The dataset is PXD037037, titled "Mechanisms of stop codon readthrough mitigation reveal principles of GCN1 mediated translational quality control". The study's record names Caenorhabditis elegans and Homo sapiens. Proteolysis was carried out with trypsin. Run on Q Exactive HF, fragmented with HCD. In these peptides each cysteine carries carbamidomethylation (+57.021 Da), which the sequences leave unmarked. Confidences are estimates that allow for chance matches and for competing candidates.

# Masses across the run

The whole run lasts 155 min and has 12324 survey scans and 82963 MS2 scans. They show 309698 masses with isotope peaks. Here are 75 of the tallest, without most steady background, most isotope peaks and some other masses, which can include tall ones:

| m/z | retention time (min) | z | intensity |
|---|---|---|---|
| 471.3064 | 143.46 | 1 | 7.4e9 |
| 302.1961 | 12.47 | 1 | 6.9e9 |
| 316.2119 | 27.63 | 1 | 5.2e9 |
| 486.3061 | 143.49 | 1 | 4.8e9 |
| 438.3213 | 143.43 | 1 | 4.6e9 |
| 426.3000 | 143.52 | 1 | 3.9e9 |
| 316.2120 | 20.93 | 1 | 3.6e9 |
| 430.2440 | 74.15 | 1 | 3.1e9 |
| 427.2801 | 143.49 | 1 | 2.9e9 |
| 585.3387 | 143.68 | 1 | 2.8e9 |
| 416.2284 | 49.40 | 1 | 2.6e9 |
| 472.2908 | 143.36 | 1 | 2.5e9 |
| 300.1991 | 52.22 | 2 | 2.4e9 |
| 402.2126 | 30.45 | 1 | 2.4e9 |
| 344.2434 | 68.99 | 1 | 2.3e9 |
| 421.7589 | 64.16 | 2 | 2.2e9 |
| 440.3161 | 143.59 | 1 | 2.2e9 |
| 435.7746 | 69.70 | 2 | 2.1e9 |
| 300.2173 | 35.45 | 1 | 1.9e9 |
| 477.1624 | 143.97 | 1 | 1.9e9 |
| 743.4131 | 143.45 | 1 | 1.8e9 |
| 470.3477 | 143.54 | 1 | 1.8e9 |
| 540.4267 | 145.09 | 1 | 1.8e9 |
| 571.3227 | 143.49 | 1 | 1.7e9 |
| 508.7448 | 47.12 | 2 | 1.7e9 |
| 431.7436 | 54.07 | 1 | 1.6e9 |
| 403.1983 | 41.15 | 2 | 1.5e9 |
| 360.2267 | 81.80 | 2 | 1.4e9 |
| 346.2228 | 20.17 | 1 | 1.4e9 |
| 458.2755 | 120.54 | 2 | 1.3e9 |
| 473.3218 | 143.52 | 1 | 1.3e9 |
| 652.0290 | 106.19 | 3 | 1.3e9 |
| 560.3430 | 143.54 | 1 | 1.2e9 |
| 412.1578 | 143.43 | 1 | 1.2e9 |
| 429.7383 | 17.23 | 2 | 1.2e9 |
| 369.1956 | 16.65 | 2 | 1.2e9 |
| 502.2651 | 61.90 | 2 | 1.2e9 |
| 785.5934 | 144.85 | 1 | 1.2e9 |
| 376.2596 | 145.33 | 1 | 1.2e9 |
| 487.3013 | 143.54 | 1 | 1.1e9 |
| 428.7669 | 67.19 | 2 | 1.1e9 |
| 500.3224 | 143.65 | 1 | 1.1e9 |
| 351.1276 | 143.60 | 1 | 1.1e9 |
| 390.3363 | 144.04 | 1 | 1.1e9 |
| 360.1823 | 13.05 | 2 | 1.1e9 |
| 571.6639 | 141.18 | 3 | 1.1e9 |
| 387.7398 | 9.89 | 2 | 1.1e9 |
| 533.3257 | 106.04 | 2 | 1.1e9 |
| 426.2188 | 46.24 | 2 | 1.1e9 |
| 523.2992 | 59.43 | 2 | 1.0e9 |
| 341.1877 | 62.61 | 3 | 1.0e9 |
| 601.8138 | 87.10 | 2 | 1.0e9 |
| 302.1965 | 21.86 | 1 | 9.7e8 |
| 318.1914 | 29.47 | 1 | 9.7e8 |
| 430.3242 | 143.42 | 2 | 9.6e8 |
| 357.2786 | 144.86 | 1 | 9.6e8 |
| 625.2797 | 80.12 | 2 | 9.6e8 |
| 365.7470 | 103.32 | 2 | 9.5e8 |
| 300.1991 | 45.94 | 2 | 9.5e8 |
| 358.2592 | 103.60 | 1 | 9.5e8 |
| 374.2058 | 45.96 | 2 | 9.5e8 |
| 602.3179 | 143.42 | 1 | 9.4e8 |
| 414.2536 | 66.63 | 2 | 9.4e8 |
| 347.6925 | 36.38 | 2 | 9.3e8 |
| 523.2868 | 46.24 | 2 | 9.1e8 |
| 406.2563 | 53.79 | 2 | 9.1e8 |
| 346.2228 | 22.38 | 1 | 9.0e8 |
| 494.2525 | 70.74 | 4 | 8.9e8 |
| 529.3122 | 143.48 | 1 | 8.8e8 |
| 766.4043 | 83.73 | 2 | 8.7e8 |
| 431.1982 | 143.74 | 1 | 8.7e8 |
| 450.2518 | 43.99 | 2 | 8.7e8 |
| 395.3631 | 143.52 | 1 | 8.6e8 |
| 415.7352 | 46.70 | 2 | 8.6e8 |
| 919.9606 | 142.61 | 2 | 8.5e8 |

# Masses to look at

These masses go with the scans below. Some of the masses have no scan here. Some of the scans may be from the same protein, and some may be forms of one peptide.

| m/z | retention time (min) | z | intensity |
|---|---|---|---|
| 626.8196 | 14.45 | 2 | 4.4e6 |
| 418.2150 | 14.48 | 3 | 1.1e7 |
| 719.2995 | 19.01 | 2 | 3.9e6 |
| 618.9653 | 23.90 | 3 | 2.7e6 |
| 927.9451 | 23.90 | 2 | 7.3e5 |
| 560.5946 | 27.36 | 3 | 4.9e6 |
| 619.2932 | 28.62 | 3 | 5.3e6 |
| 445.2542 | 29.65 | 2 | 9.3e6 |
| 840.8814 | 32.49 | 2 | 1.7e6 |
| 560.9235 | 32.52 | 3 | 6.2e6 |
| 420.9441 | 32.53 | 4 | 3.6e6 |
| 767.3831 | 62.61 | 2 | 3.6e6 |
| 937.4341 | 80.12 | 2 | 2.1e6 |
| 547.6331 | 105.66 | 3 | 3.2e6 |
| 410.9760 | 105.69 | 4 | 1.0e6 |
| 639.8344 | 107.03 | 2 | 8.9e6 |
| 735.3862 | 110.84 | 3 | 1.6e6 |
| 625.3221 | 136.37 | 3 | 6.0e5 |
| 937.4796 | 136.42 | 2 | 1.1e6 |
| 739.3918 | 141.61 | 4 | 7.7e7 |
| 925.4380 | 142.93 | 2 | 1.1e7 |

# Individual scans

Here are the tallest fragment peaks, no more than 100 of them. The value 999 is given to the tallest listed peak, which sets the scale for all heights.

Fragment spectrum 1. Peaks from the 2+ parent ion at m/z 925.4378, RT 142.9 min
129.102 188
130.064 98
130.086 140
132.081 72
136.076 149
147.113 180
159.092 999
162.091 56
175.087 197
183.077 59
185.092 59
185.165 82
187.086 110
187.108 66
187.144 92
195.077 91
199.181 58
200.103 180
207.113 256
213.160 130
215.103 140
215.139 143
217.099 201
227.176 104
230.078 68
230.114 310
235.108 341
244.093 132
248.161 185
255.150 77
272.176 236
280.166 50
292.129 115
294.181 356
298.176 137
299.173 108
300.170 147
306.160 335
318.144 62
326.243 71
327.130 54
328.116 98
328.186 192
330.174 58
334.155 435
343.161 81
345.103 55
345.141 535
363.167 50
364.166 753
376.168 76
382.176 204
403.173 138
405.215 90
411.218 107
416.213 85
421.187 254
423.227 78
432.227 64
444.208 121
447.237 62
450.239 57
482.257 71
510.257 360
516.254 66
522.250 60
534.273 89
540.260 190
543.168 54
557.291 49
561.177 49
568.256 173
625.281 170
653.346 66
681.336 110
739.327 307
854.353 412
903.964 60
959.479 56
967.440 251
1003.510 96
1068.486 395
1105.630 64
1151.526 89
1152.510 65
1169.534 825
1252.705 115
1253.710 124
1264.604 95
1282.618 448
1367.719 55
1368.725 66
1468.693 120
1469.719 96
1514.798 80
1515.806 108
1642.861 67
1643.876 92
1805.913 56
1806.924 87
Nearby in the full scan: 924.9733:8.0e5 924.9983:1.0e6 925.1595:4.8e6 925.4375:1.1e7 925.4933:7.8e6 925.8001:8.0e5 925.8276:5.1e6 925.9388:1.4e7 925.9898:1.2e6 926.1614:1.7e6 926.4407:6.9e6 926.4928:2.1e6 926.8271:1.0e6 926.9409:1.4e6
Interpreted peaks: 129.102 is y1-H2O, 130.086 is y1-NH3, 147.113 is y1, 159.092 is imm. W, 187.144 is int(LT-CO), 207.113 is a2, 215.139 is int(LT), 217.099 is b2-H2O, 230.078 is int(DN), 235.108 is b2, 272.176 is int(WL-CO), 294.181 is y2, 300.170 is int(WL), 306.160 is int(FW-CO), 334.155 is int(FW), 343.161 is int(IDN), 345.103 is int(DND), 364.166 is b3-H2O, 382.176 is b3, 405.215 is y3-H2O, 421.187 is int(SFW), 423.227 is y3, 444.208 is int(TIDN), 447.237 is int(FWL), 510.257 is y4, 534.273 is int(SFWL), 540.260 is a4, 568.256 is b4, 625.281 is y5, 653.346 is a5, 681.336 is b5, 739.327 is y6, 854.353 is y7, 967.440 is y8, 1068.486 is y9, 1151.526 is y10-H2O, 1152.510 is y10-NH3, 1169.534 is y10, 1264.604 is y11-H2O, 1282.618 is y11, 1468.693 is y12
Peptide call: FSFWLTTIDNDSEFK (very strong)
Source protein: Collagen alpha-2(IV) chain (let-2, P17140)

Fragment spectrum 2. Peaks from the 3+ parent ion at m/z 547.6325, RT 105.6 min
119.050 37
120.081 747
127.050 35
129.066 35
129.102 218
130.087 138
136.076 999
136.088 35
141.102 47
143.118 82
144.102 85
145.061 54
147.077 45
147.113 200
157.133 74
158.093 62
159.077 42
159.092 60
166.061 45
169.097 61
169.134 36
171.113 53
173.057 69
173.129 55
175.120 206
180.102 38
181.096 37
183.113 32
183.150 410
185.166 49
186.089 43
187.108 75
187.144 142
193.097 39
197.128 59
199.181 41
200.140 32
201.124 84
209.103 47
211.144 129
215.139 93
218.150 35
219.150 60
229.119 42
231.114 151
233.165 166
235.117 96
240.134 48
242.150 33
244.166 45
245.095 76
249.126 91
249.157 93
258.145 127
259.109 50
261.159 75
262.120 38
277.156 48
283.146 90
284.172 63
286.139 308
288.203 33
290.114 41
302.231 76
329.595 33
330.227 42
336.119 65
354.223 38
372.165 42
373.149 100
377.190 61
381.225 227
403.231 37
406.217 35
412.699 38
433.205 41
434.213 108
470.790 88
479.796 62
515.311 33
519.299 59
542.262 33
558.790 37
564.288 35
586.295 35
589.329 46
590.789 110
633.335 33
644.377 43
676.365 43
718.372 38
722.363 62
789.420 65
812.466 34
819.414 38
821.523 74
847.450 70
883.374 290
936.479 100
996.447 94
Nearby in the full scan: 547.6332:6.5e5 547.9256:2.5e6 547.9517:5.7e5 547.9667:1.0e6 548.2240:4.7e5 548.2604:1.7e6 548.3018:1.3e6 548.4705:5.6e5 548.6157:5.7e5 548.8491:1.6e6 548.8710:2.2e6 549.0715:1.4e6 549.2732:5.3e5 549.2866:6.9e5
Interpreted peaks: 129.102 is y1-H2O, 130.087 is y1-NH3, 136.076 is imm. Y, 145.061 is a2, 147.113 is y1, 173.057 is b2, 284.172 is y2, 336.119 is b3, 372.165 is int(YAH), 381.225 is y3, 470.790 is y8-H2O²⁺, 479.796 is y8²⁺, 515.311 is y9²⁺, 644.377 is y11-H2O²⁺, 821.523 is y7
Peptide call: DGYLYAHTILLPHK (very strong)
Source protein: Lipid scramblase CLPTM1L (CELE_T13H5.8, Q95QB1)

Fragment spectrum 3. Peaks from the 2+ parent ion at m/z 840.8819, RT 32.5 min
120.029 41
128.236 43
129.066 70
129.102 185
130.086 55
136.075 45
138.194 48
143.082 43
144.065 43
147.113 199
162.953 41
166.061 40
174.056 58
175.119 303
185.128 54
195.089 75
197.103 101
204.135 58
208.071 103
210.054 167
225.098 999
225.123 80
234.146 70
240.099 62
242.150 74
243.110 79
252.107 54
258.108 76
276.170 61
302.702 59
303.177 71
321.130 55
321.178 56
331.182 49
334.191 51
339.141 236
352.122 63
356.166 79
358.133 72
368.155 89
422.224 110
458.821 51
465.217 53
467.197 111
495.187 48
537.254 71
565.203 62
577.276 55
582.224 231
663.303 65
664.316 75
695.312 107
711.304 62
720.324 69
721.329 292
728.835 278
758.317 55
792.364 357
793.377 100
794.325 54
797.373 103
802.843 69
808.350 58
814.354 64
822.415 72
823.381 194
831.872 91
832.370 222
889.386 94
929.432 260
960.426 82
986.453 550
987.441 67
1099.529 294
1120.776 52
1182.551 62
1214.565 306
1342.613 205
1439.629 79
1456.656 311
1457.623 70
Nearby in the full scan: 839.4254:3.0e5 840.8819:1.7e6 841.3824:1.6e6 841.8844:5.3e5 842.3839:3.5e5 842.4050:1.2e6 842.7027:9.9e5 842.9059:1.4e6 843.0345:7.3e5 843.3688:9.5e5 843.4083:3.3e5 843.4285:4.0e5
Interpreted peaks: 129.066 is int(AG), 175.119 is y1, 195.089 is int(GH), 197.103 is a2, 225.098 is b2, 243.110 is int(NQ), 252.107 is int(HN), 321.130 is b3-H2O, 339.141 is b3, 358.133 is int(NQD), 368.155 is b7-NH3²⁺, 465.217 is y8²⁺, 467.197 is b4, 565.203 is b5-NH3, 577.276 is y4, 582.224 is b5, 663.303 is y12-NH3²⁺, 664.316 is y5, 695.312 is b6, 720.324 is y13-NH3²⁺, 721.329 is y6, 728.835 is y13²⁺, 792.364 is y7, 797.373 is y14²⁺, 831.872 is p-H2O²⁺, 832.370 is p-NH3²⁺, 889.386 is b8, 929.432 is y8, 960.426 is b9, 986.453 is y9, 1099.529 is y10, 1214.565 is y11, 1342.613 is y12, 1439.629 is y13-NH3, 1456.656 is y13
Peptide call: SHNQDLGHAGSCLQ[Deamidated]R (strong)
Source protein: Collagen alpha-2(IV) chain (let-2, P17140)

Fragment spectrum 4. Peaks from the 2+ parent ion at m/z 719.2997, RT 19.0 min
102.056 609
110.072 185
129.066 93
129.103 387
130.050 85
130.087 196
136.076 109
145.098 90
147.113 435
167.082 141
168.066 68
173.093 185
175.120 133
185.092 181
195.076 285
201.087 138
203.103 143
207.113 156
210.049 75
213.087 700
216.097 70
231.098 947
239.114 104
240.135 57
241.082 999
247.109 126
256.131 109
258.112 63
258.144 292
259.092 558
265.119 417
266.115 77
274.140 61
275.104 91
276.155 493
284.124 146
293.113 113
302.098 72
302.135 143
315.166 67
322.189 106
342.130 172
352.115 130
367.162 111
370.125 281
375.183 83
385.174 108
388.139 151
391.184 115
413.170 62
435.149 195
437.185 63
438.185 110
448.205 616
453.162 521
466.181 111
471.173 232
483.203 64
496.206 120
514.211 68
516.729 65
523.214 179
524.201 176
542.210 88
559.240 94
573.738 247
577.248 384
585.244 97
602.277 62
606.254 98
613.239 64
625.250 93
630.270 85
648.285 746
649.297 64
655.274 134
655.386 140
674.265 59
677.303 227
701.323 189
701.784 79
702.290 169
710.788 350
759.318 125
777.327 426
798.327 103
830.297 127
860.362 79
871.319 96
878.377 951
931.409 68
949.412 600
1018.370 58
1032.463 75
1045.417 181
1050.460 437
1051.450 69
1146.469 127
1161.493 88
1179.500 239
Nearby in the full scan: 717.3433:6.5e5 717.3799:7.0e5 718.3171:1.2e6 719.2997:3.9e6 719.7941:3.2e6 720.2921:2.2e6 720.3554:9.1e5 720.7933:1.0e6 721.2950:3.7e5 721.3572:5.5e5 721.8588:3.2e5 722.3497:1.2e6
Interpreted peaks: 102.056 is a1, 129.103 is y1-H2O, 130.087 is y1-NH3, 145.098 is int(TA-CO), 147.113 is y1, 173.093 is int(TA), 201.087 is int(EA), 231.098 is a2, 241.082 is b2-H2O, 256.131 is int(TAT-H2O), 258.144 is y2-H2O, 259.092 is b2, 274.140 is int(TAT), 276.155 is y2, 284.124 is int(ETA-H2O), 302.098 is int(EGD), 302.135 is int(ETA), 370.125 is b3-H2O, 388.139 is b3, 391.184 is y3, 448.205 is y4, 471.173 is b4-H2O, 516.729 is y10-H2O²⁺, 542.210 is b5-H2O, 559.240 is y5-H2O, 577.248 is y5, 630.270 is y6-H2O, 648.285 is y6, 710.788 is p-NH3²⁺, 759.318 is y7-H2O, 777.327 is y7, 860.362 is y8-H2O, 878.377 is y8, 931.409 is y9-H2O, 949.412 is y9, 1050.460 is y10, 1161.493 is y11-H2O, 1179.500 is y11
Peptide call: EEETATEAEGDEK (very strong)
Source protein: Translocation protein SEC62 (sec-62, Q18093)

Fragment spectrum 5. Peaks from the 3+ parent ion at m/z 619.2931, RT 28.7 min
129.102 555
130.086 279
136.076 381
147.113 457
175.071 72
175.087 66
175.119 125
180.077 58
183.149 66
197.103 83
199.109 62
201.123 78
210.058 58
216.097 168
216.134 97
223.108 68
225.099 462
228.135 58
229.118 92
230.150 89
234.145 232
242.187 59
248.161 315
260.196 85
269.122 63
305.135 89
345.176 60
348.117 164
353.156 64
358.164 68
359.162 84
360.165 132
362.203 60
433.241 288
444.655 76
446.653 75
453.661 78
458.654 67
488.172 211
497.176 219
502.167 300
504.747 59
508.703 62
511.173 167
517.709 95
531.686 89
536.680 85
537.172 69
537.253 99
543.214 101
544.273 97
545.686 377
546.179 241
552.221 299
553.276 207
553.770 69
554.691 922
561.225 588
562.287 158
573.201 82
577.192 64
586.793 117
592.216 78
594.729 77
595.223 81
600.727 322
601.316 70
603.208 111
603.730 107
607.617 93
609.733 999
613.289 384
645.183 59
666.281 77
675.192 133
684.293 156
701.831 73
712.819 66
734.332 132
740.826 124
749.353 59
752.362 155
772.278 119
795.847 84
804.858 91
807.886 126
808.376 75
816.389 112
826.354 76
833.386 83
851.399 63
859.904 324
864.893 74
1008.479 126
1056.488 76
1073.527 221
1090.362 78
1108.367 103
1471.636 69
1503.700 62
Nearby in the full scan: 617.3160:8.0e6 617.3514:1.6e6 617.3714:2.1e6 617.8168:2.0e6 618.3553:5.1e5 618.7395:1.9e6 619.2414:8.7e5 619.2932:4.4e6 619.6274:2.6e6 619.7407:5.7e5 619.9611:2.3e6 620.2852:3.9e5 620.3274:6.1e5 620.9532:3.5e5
Interpreted peaks: no assignments
Peptide call: unassigned

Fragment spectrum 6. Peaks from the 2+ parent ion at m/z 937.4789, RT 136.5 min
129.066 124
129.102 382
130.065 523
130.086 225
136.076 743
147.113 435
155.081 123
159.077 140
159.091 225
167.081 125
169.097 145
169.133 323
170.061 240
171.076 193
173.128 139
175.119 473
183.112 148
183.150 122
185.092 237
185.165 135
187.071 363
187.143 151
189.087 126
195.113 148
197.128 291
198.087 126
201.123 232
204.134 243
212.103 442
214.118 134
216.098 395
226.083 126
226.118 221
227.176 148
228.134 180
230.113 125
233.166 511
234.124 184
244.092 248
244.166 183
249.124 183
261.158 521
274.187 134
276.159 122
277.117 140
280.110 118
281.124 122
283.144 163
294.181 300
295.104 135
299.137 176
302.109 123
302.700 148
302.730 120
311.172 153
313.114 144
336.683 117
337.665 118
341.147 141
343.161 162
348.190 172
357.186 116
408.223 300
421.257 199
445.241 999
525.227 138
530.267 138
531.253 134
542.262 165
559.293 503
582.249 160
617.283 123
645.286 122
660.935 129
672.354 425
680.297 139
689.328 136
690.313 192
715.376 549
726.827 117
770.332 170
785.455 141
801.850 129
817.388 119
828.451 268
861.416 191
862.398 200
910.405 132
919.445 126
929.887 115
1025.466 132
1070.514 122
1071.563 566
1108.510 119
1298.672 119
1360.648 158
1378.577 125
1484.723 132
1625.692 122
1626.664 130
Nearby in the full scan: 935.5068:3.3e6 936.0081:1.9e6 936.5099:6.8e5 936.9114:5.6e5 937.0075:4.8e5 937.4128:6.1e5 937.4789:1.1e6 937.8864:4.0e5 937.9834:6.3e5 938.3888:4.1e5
Interpreted peaks: 129.102 is y1-H2O, 130.086 is y1-NH3, 147.113 is y1, 159.091 is imm. W, 233.166 is a2, 261.158 is b2, 281.124 is int(NPS-H2O), 299.137 is int(NPS), 311.172 is int(VNP), 348.190 is y3, 445.241 is y4, 542.262 is y5-NH3, 559.293 is y5, 690.313 is b6, 715.376 is y7, 828.451 is y8, 1071.563 is y10, 1298.672 is y12, 1484.723 is y14
Peptide call: IFEGENIGWIGVNPSNK (very strong)
Source protein: Elongator complex protein 1 (elpc-1, Q9N595)

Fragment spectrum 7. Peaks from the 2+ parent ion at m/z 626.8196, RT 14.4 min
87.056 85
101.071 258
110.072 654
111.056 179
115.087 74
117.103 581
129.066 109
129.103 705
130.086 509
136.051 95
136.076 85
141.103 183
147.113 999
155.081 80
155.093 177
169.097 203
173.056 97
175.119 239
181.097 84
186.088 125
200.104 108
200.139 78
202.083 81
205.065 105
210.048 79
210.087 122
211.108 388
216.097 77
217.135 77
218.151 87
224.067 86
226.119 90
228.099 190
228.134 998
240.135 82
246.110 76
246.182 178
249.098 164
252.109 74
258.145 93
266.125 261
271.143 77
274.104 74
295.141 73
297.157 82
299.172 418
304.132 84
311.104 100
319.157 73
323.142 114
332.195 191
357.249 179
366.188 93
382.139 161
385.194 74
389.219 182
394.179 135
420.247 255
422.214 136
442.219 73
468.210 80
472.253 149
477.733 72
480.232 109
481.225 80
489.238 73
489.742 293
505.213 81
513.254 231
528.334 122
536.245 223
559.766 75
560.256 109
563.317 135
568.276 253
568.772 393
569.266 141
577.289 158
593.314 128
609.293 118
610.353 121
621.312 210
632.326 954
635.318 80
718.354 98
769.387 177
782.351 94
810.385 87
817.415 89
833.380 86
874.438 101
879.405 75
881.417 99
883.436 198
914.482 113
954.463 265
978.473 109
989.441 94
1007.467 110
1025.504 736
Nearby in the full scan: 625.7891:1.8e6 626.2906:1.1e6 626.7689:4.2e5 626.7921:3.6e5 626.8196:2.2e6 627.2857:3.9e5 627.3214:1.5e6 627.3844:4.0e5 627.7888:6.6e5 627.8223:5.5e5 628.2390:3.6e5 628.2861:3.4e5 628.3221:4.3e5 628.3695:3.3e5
Interpreted peaks: 87.056 is imm. N, 101.071 is imm. Q, 110.072 is imm. H, 129.103 is y1-H2O, 130.086 is y1-NH3, 147.113 is y1, 186.088 is int(AN), 200.104 is int(QA), 200.139 is a2, 211.108 is b2-NH3, 228.134 is b2, 246.182 is y2, 252.109 is int(NH), 271.143 is int(QAA), 299.172 is b3, 385.194 is y7²⁺, 420.247 is y4, 442.219 is y8²⁺, 477.733 is y9²⁺, 513.254 is y10²⁺, 568.276 is y11-H2O²⁺, 568.772 is y11-NH3²⁺, 577.289 is y11²⁺, 593.314 is a6, 621.312 is b6, 632.326 is y6, 718.354 is b7, 769.387 is y7, 833.380 is b8, 883.436 is y8, 954.463 is y9, 989.441 is b10-H2O, 1007.467 is b10, 1025.504 is y10
Peptide call: VQAANHPDSSVK (very strong)
Source protein: Signal recognition particle subunit SRP72 (srpa-72, P91240)

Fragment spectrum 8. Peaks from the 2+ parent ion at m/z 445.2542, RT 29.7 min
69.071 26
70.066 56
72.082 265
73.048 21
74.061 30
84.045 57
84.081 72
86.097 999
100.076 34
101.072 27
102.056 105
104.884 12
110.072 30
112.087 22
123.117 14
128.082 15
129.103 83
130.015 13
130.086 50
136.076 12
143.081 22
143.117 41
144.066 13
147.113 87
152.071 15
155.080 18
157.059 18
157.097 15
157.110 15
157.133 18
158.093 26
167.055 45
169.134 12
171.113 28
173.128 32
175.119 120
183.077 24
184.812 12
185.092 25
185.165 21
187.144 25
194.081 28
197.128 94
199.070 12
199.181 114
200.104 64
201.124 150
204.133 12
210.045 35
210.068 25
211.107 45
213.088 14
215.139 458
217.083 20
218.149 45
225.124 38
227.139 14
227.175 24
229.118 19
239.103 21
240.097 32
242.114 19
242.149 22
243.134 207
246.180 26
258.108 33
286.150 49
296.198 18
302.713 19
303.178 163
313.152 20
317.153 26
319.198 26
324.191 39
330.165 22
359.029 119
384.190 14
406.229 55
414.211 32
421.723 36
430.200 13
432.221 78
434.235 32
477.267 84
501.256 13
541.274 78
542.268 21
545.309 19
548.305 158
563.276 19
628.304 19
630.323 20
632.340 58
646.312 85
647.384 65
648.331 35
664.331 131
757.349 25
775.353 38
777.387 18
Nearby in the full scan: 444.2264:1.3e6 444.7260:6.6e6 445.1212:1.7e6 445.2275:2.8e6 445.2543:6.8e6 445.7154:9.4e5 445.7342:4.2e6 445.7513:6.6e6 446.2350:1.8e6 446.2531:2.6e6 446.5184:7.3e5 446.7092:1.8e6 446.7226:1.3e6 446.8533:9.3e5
Interpreted peaks: 72.082 is imm. V, 74.061 is imm. T, 84.045 is imm. E-H2O, 84.081 is imm. K-NH3, 86.097 is imm. L/I, 102.056 is a1, 129.103 is y1-H2O, 130.086 is y1-NH3, 143.081 is int(AA), 143.117 is int(VA-CO), 147.113 is y1, 171.113 is int(VA), 201.124 is y2-NH3, 215.139 is a2, 218.149 is y2, 225.124 is b2-H2O, 242.149 is int(VAA), 243.134 is b2, 319.198 is y3, 324.191 is y7²⁺, 406.229 is y4, 477.267 is y5, 548.305 is y6
Peptide call: ELVAASTAK (very strong)
Source protein: Signal recognition particle subunit SRP72 (srpa-72, P91240)

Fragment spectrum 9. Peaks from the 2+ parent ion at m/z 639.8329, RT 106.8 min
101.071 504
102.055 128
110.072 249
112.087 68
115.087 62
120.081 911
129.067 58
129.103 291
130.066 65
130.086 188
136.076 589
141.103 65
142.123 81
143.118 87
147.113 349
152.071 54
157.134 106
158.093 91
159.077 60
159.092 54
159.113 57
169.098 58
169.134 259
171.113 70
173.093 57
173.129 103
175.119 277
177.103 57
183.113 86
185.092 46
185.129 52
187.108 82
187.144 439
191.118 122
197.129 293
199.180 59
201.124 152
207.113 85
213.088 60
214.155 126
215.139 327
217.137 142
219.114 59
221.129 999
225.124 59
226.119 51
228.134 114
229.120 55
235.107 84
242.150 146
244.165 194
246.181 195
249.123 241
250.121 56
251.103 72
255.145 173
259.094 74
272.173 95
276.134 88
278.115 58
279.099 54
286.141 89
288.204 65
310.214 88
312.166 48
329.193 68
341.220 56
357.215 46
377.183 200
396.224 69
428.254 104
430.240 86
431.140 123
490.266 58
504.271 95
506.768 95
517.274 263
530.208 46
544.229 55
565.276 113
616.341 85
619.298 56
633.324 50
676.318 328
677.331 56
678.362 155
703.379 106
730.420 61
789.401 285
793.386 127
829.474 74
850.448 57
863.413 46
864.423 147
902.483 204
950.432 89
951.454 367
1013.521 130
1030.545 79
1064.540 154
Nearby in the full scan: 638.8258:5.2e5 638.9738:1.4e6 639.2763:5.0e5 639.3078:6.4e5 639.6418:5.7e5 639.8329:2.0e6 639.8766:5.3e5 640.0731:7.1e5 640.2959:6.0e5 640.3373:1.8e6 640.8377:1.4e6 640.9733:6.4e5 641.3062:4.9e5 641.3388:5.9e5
Interpreted peaks: 101.071 is imm. Q, 102.055 is imm. E, 120.081 is imm. F, 129.103 is y1-H2O, 130.086 is y1-NH3, 147.113 is y1, 221.129 is a2, 246.181 is y2, 249.123 is b2, 286.141 is int(LGD), 357.215 is y3-H2O, 377.183 is b3, 431.140 is int(GDEE), 490.266 is b4, 504.271 is y4, 506.768 is y9-H2O²⁺, 619.298 is y5, 676.318 is y6, 789.401 is y7, 902.483 is y8, 1013.521 is y9-NH3, 1030.545 is y9
Peptide call: TFQLLGDEEVK (very strong)
Source protein: Lipid scramblase CLPTM1L (CELE_T13H5.8, Q95QB1)

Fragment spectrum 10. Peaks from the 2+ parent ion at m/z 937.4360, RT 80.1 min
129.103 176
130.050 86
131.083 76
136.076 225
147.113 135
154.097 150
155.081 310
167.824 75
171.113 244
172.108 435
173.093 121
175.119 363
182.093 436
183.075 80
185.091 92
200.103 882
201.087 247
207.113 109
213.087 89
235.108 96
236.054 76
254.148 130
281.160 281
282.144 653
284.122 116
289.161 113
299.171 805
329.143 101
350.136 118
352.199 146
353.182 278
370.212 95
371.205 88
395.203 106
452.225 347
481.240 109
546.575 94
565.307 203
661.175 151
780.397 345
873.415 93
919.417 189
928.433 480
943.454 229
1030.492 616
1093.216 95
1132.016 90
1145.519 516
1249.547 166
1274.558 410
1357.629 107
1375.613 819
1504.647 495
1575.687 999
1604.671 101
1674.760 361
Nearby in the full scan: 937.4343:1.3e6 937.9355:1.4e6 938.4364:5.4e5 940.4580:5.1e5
Interpreted peaks: 136.076 is imm. Y, 171.113 is int(AV), 172.108 is a2, 173.093 is int(AE-CO), 175.119 is y1, 182.093 is b2-H2O, 183.075 is b2-NH3, 200.103 is b2, 201.087 is int(AE), 281.160 is b3-H2O, 282.144 is b3-NH3, 289.161 is y2, 299.171 is b3, 352.199 is b4-H2O, 353.182 is b4-NH3, 370.212 is b4, 452.225 is y3, 481.240 is b5-H2O, 565.307 is y4, 780.397 is y6, 873.415 is y15²⁺, 928.433 is p-H2O²⁺, 943.454 is y7, 1030.492 is y8, 1145.519 is y9, 1274.558 is y10, 1375.613 is y11, 1504.647 is y12, 1575.687 is y13, 1674.760 is y14
Peptide call: QAVAETEDSYSQLYNR (very strong)
Source protein: Signal recognition particle subunit SRP72 (srpa-72, P91240)

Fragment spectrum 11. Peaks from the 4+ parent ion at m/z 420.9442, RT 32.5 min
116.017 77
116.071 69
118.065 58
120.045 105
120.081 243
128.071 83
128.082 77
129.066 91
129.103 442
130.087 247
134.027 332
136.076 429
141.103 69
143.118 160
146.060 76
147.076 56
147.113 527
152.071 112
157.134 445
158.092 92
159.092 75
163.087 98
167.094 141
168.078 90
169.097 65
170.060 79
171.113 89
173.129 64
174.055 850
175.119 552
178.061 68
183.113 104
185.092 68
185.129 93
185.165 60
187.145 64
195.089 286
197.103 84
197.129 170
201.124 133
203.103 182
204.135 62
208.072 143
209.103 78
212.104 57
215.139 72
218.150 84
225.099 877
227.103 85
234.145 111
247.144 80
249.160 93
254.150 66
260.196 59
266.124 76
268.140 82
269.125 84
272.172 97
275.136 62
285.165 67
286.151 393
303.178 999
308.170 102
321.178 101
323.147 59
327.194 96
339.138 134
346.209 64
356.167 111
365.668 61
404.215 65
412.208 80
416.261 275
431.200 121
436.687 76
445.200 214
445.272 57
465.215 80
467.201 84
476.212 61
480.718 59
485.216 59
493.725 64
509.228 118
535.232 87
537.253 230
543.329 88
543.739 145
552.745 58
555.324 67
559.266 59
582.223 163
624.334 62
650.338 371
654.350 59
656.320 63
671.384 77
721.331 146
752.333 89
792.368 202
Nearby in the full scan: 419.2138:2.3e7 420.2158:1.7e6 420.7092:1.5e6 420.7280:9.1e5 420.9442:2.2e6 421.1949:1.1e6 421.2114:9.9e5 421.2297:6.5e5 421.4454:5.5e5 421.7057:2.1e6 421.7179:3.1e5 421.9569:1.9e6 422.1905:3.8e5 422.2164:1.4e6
Same neutral mass and time as scan 3, whose b2, b3, b4, b5, y6, y7 and y8²⁺ recur. So it is probably the same peptide, though this scan can't settle it alone.
Interpreted peaks: no assignments
Peptide call: unassigned

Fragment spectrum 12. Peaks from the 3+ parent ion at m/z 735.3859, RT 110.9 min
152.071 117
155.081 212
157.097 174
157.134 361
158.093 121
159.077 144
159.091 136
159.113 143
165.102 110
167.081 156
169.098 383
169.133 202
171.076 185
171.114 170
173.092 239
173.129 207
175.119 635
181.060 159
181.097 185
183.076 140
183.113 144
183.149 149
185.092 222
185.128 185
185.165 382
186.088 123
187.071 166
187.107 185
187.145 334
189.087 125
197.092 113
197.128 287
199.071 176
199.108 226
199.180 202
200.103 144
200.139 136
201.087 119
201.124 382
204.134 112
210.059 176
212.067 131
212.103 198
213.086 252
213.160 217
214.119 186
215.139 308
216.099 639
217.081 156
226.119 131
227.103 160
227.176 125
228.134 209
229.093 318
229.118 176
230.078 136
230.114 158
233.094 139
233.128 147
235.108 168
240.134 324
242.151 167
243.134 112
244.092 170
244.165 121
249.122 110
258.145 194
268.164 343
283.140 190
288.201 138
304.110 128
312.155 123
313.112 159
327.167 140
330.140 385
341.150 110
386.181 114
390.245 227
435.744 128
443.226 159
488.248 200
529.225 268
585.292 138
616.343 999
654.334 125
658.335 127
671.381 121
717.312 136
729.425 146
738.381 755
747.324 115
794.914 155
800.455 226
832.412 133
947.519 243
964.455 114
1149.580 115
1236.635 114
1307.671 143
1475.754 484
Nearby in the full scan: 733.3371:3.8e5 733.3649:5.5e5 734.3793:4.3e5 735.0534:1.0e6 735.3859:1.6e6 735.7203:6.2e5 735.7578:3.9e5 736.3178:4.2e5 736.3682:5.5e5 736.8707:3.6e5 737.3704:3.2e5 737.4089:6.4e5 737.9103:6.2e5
Interpreted peaks: 155.081 is b2-H2O, 173.092 is b2, 212.103 is int(AAS-H2O), 230.114 is int(AAS), 240.134 is int(PAA), 268.164 is b3-H2O, 327.167 is int(PAAS), 330.140 is int(TNN), 390.245 is y3, 443.226 is int(ITNN), 529.225 is int(PAASSD), 616.343 is y5, 654.334 is y12²⁺, 729.425 is y6, 738.381 is y14²⁺, 794.914 is y15²⁺, 800.455 is y7, 947.519 is y8, 1149.580 is y10, 1236.635 is y11, 1307.671 is y12, 1475.754 is y14
Peptide call: ATITNNIPAASSDFALPESRK at M+1 (very strong)
Source protein: Signal recognition particle subunit SRP72 (srpa-72, P91240)

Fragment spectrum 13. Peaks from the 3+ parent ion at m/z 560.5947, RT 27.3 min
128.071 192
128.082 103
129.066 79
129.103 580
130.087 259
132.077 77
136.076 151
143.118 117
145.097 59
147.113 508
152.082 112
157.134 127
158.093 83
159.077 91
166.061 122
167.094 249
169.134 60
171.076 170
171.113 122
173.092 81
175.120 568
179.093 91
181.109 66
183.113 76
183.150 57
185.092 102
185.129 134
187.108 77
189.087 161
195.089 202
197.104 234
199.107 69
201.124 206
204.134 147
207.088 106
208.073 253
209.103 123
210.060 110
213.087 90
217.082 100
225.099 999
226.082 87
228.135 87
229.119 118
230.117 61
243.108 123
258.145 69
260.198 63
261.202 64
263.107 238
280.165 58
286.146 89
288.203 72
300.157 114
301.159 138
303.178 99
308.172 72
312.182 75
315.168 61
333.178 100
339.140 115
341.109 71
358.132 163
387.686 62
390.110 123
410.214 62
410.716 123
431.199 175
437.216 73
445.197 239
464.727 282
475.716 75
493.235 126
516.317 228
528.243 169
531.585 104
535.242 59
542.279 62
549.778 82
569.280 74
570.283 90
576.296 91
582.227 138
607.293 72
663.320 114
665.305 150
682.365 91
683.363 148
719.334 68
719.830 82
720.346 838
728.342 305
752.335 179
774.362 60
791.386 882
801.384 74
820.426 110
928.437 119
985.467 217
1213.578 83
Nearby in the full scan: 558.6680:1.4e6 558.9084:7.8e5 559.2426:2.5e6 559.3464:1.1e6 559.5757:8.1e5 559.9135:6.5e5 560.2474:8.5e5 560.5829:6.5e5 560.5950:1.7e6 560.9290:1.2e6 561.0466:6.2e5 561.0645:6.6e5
Compared with scan 3, the neutral mass is about 0.99 Da lighter. Recurring here: that scan's b2, b3, b5 and y1. Moved by the same mass: that scan's y4 to 576.296, y5 to 663.320, y6 to 720.346, y7 to 791.386, y8 to 928.437.
Interpreted peaks: 129.066 is int(AG), 143.118 is int(LG-CO), 158.093 is y1-NH3, 167.094 is int(GH-CO), 171.113 is int(LG), 175.120 is y1, 181.109 is int(HA-CO), 195.089 is int(GH), 197.104 is a2, 201.124 is int(DL-CO), 207.088 is b2-H2O, 209.103 is int(HA), 225.099 is b2, 229.119 is int(DL), 243.108 is int(NQ), 286.146 is y2-NH3, 303.178 is y2, 308.172 is int(LGH), 339.140 is b3, 387.686 is y7-NH3²⁺, 445.197 is b8²⁺, 464.727 is y8²⁺, 493.235 is y9²⁺, 531.585 is y14³⁺, 549.778 is y10²⁺, 576.296 is y4, 582.227 is b5, 607.293 is y11²⁺, 663.320 is y5, 719.334 is y13-H2O²⁺, 719.830 is y13-NH3²⁺, 720.346 is y6, 728.342 is y13²⁺, 752.335 is b7, 774.362 is y7-NH3, 791.386 is y7, 928.437 is y8, 985.467 is y9, 1213.578 is y11
Peptide call: SHNQDLGHAGSCLQR (very strong)
Source protein: Collagen alpha-2(IV) chain (let-2, P17140)

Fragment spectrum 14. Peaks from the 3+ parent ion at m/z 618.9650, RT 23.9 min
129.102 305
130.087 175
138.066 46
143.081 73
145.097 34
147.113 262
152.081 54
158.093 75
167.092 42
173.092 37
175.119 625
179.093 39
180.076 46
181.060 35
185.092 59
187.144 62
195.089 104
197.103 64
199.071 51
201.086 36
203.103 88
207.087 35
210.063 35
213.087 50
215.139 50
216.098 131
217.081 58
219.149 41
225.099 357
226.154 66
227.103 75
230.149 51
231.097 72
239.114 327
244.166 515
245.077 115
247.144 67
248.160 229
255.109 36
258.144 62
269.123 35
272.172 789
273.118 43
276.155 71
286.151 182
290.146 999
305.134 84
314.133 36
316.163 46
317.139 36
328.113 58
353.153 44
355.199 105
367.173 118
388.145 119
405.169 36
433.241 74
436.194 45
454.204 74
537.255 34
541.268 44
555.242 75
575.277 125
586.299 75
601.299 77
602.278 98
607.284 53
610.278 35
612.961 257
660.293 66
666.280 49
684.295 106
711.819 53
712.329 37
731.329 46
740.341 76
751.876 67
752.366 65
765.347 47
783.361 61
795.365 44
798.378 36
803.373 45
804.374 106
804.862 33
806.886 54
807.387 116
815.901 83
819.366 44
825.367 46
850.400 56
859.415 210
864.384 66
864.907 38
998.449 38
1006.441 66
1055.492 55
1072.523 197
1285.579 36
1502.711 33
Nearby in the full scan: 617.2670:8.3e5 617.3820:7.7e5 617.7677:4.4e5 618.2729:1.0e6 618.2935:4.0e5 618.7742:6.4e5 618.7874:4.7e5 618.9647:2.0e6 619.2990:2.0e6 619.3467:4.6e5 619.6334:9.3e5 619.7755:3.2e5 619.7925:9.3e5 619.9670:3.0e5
Interpreted peaks: 129.102 is y1-H2O, 130.087 is y1-NH3, 147.113 is y1, 197.103 is a2, 207.087 is b2-H2O, 225.099 is b2, 230.149 is y2-H2O, 248.160 is y2, 269.123 is b5-H2O²⁺, 353.153 is b3, 433.241 is y4, 436.194 is b4-H2O, 454.204 is b4, 586.299 is y10²⁺, 612.961 is p-H2O³⁺, 666.280 is b6-H2O, 684.295 is b6, 711.819 is b12²⁺, 731.329 is b13-H2O²⁺, 740.341 is b13²⁺, 751.876 is y13²⁺, 765.347 is b7-H2O, 783.361 is b7, 795.365 is b14-H2O²⁺, 804.374 is b14²⁺, 806.886 is y14-H2O²⁺, 807.387 is y14-NH3²⁺, 815.901 is y14²⁺, 819.366 is y7, 850.400 is y15-H2O²⁺, 859.415 is y15²⁺, 1055.492 is y9-NH3, 1072.523 is y9, 1502.711 is y13
Peptide call: HSQTTEVPRCPEGQTK (very strong)
Source protein: Collagen alpha-2(IV) chain (let-2, P17140)

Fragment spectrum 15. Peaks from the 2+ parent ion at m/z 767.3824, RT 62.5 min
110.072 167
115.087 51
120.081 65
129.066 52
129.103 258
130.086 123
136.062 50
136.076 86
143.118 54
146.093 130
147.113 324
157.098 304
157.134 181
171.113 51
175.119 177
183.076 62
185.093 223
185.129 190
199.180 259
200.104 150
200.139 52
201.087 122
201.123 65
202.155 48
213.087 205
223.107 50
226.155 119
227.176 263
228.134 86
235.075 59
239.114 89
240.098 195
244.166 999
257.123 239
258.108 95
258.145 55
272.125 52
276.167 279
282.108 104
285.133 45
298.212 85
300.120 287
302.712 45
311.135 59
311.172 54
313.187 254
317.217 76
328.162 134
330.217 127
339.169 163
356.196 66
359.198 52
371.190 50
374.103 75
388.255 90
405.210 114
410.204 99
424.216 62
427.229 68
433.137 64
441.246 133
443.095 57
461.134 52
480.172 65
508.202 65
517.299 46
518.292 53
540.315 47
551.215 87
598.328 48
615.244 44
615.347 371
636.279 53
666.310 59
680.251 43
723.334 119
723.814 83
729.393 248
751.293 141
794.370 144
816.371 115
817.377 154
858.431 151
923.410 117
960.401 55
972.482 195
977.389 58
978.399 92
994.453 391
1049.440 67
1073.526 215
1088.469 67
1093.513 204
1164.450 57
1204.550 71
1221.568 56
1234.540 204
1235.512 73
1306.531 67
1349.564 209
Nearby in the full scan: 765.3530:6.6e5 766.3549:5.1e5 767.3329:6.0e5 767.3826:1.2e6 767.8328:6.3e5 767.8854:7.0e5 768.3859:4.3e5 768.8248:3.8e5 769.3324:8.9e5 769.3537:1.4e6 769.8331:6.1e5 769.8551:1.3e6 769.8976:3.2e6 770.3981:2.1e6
Interpreted peaks: 129.103 is y1-H2O, 130.086 is y1-NH3, 136.076 is imm. Y, 147.113 is y1, 157.134 is a2, 185.129 is b2, 226.155 is y2-H2O, 244.166 is y2, 272.125 is int(AEA), 313.187 is b3, 328.162 is int(AQQ), 356.196 is int(QQV), 359.198 is y3, 371.190 is int(VAEA), 424.216 is b4-NH3, 427.229 is int(AQQV), 441.246 is b4, 480.172 is int(SNYD), 540.315 is b5, 666.310 is y12-H2O²⁺, 723.334 is y6, 794.370 is y7, 923.410 is y8, 994.453 is y9, 1093.513 is y10, 1204.550 is y11-NH3, 1221.568 is y11
Peptide call: LAQQVAEASNYDPK (very strong)
Source protein: Elongator complex protein 1 (elpc-1, Q9N595)

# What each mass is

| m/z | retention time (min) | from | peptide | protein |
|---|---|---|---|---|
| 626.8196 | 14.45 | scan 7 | VQAANHPDSSVK | srpa-72 |
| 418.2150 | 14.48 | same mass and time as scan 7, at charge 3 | VQAANHPDSSVK | srpa-72 |
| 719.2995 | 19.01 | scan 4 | EEETATEAEGDEK | sec-62 |
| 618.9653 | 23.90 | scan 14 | HSQTTEVPRCPEGQTK | let-2 |
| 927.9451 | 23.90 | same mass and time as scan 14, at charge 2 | HSQTTEVPRCPEGQTK | let-2 |
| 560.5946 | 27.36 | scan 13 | SHNQDLGHAGSCLQR | let-2 |
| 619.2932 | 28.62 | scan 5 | unassigned | - |
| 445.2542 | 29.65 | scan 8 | ELVAASTAK | srpa-72 |
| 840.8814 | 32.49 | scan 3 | SHNQDLGHAGSCLQ[Deamidated]R | let-2 |
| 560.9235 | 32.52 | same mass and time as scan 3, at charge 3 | SHNQDLGHAGSCLQ[Deamidated]R | let-2 |
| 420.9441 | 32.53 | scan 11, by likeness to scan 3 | SHNQDLGHAGSCLQ[Deamidated]R | let-2 |
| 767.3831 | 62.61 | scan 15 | LAQQVAEASNYDPK | elpc-1 |
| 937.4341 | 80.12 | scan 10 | QAVAETEDSYSQLYNR | srpa-72 |
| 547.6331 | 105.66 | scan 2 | DGYLYAHTILLPHK | Lipid scramblase CLPTM1L (Q95QB1) |
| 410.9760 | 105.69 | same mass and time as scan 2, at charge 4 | DGYLYAHTILLPHK | Lipid scramblase CLPTM1L (Q95QB1) |
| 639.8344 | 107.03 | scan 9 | TFQLLGDEEVK | Lipid scramblase CLPTM1L (Q95QB1) |
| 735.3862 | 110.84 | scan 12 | ATITNNIPAASSDFALPESRK at M+1 | srpa-72 |
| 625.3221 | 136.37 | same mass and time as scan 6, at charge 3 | IFEGENIGWIGVNPSNK | elpc-1 |
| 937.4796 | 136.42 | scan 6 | IFEGENIGWIGVNPSNK | elpc-1 |
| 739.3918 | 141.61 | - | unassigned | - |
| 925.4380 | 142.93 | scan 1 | FSFWLTTIDNDSEFK | let-2 |

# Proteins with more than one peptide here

- Scans 1, 3, 13 and 14: 3 peptides of Collagen alpha-2(IV) chain (let-2, P17140). These scans cover residues 1537-1552, 1568-1582 and 1714-1728 of its 1758 residues.
- Scans 2 and 9: 2 peptides of Lipid scramblase CLPTM1L (CELE_T13H5.8, Q95QB1). These scans cover residues 102-115 and 144-154 of its 566 residues.
- Scans 6 and 15: 2 peptides of Elongator complex protein 1 (elpc-1, Q9N595). These scans cover residues 492-508 and 794-807 of its 1211 residues.
- Scans 7, 8, 10 and 12: 4 peptides of Signal recognition particle subunit SRP72 (srpa-72, P91240). These scans cover residues 162-177, 246-278 and 413-421 of its 635 residues.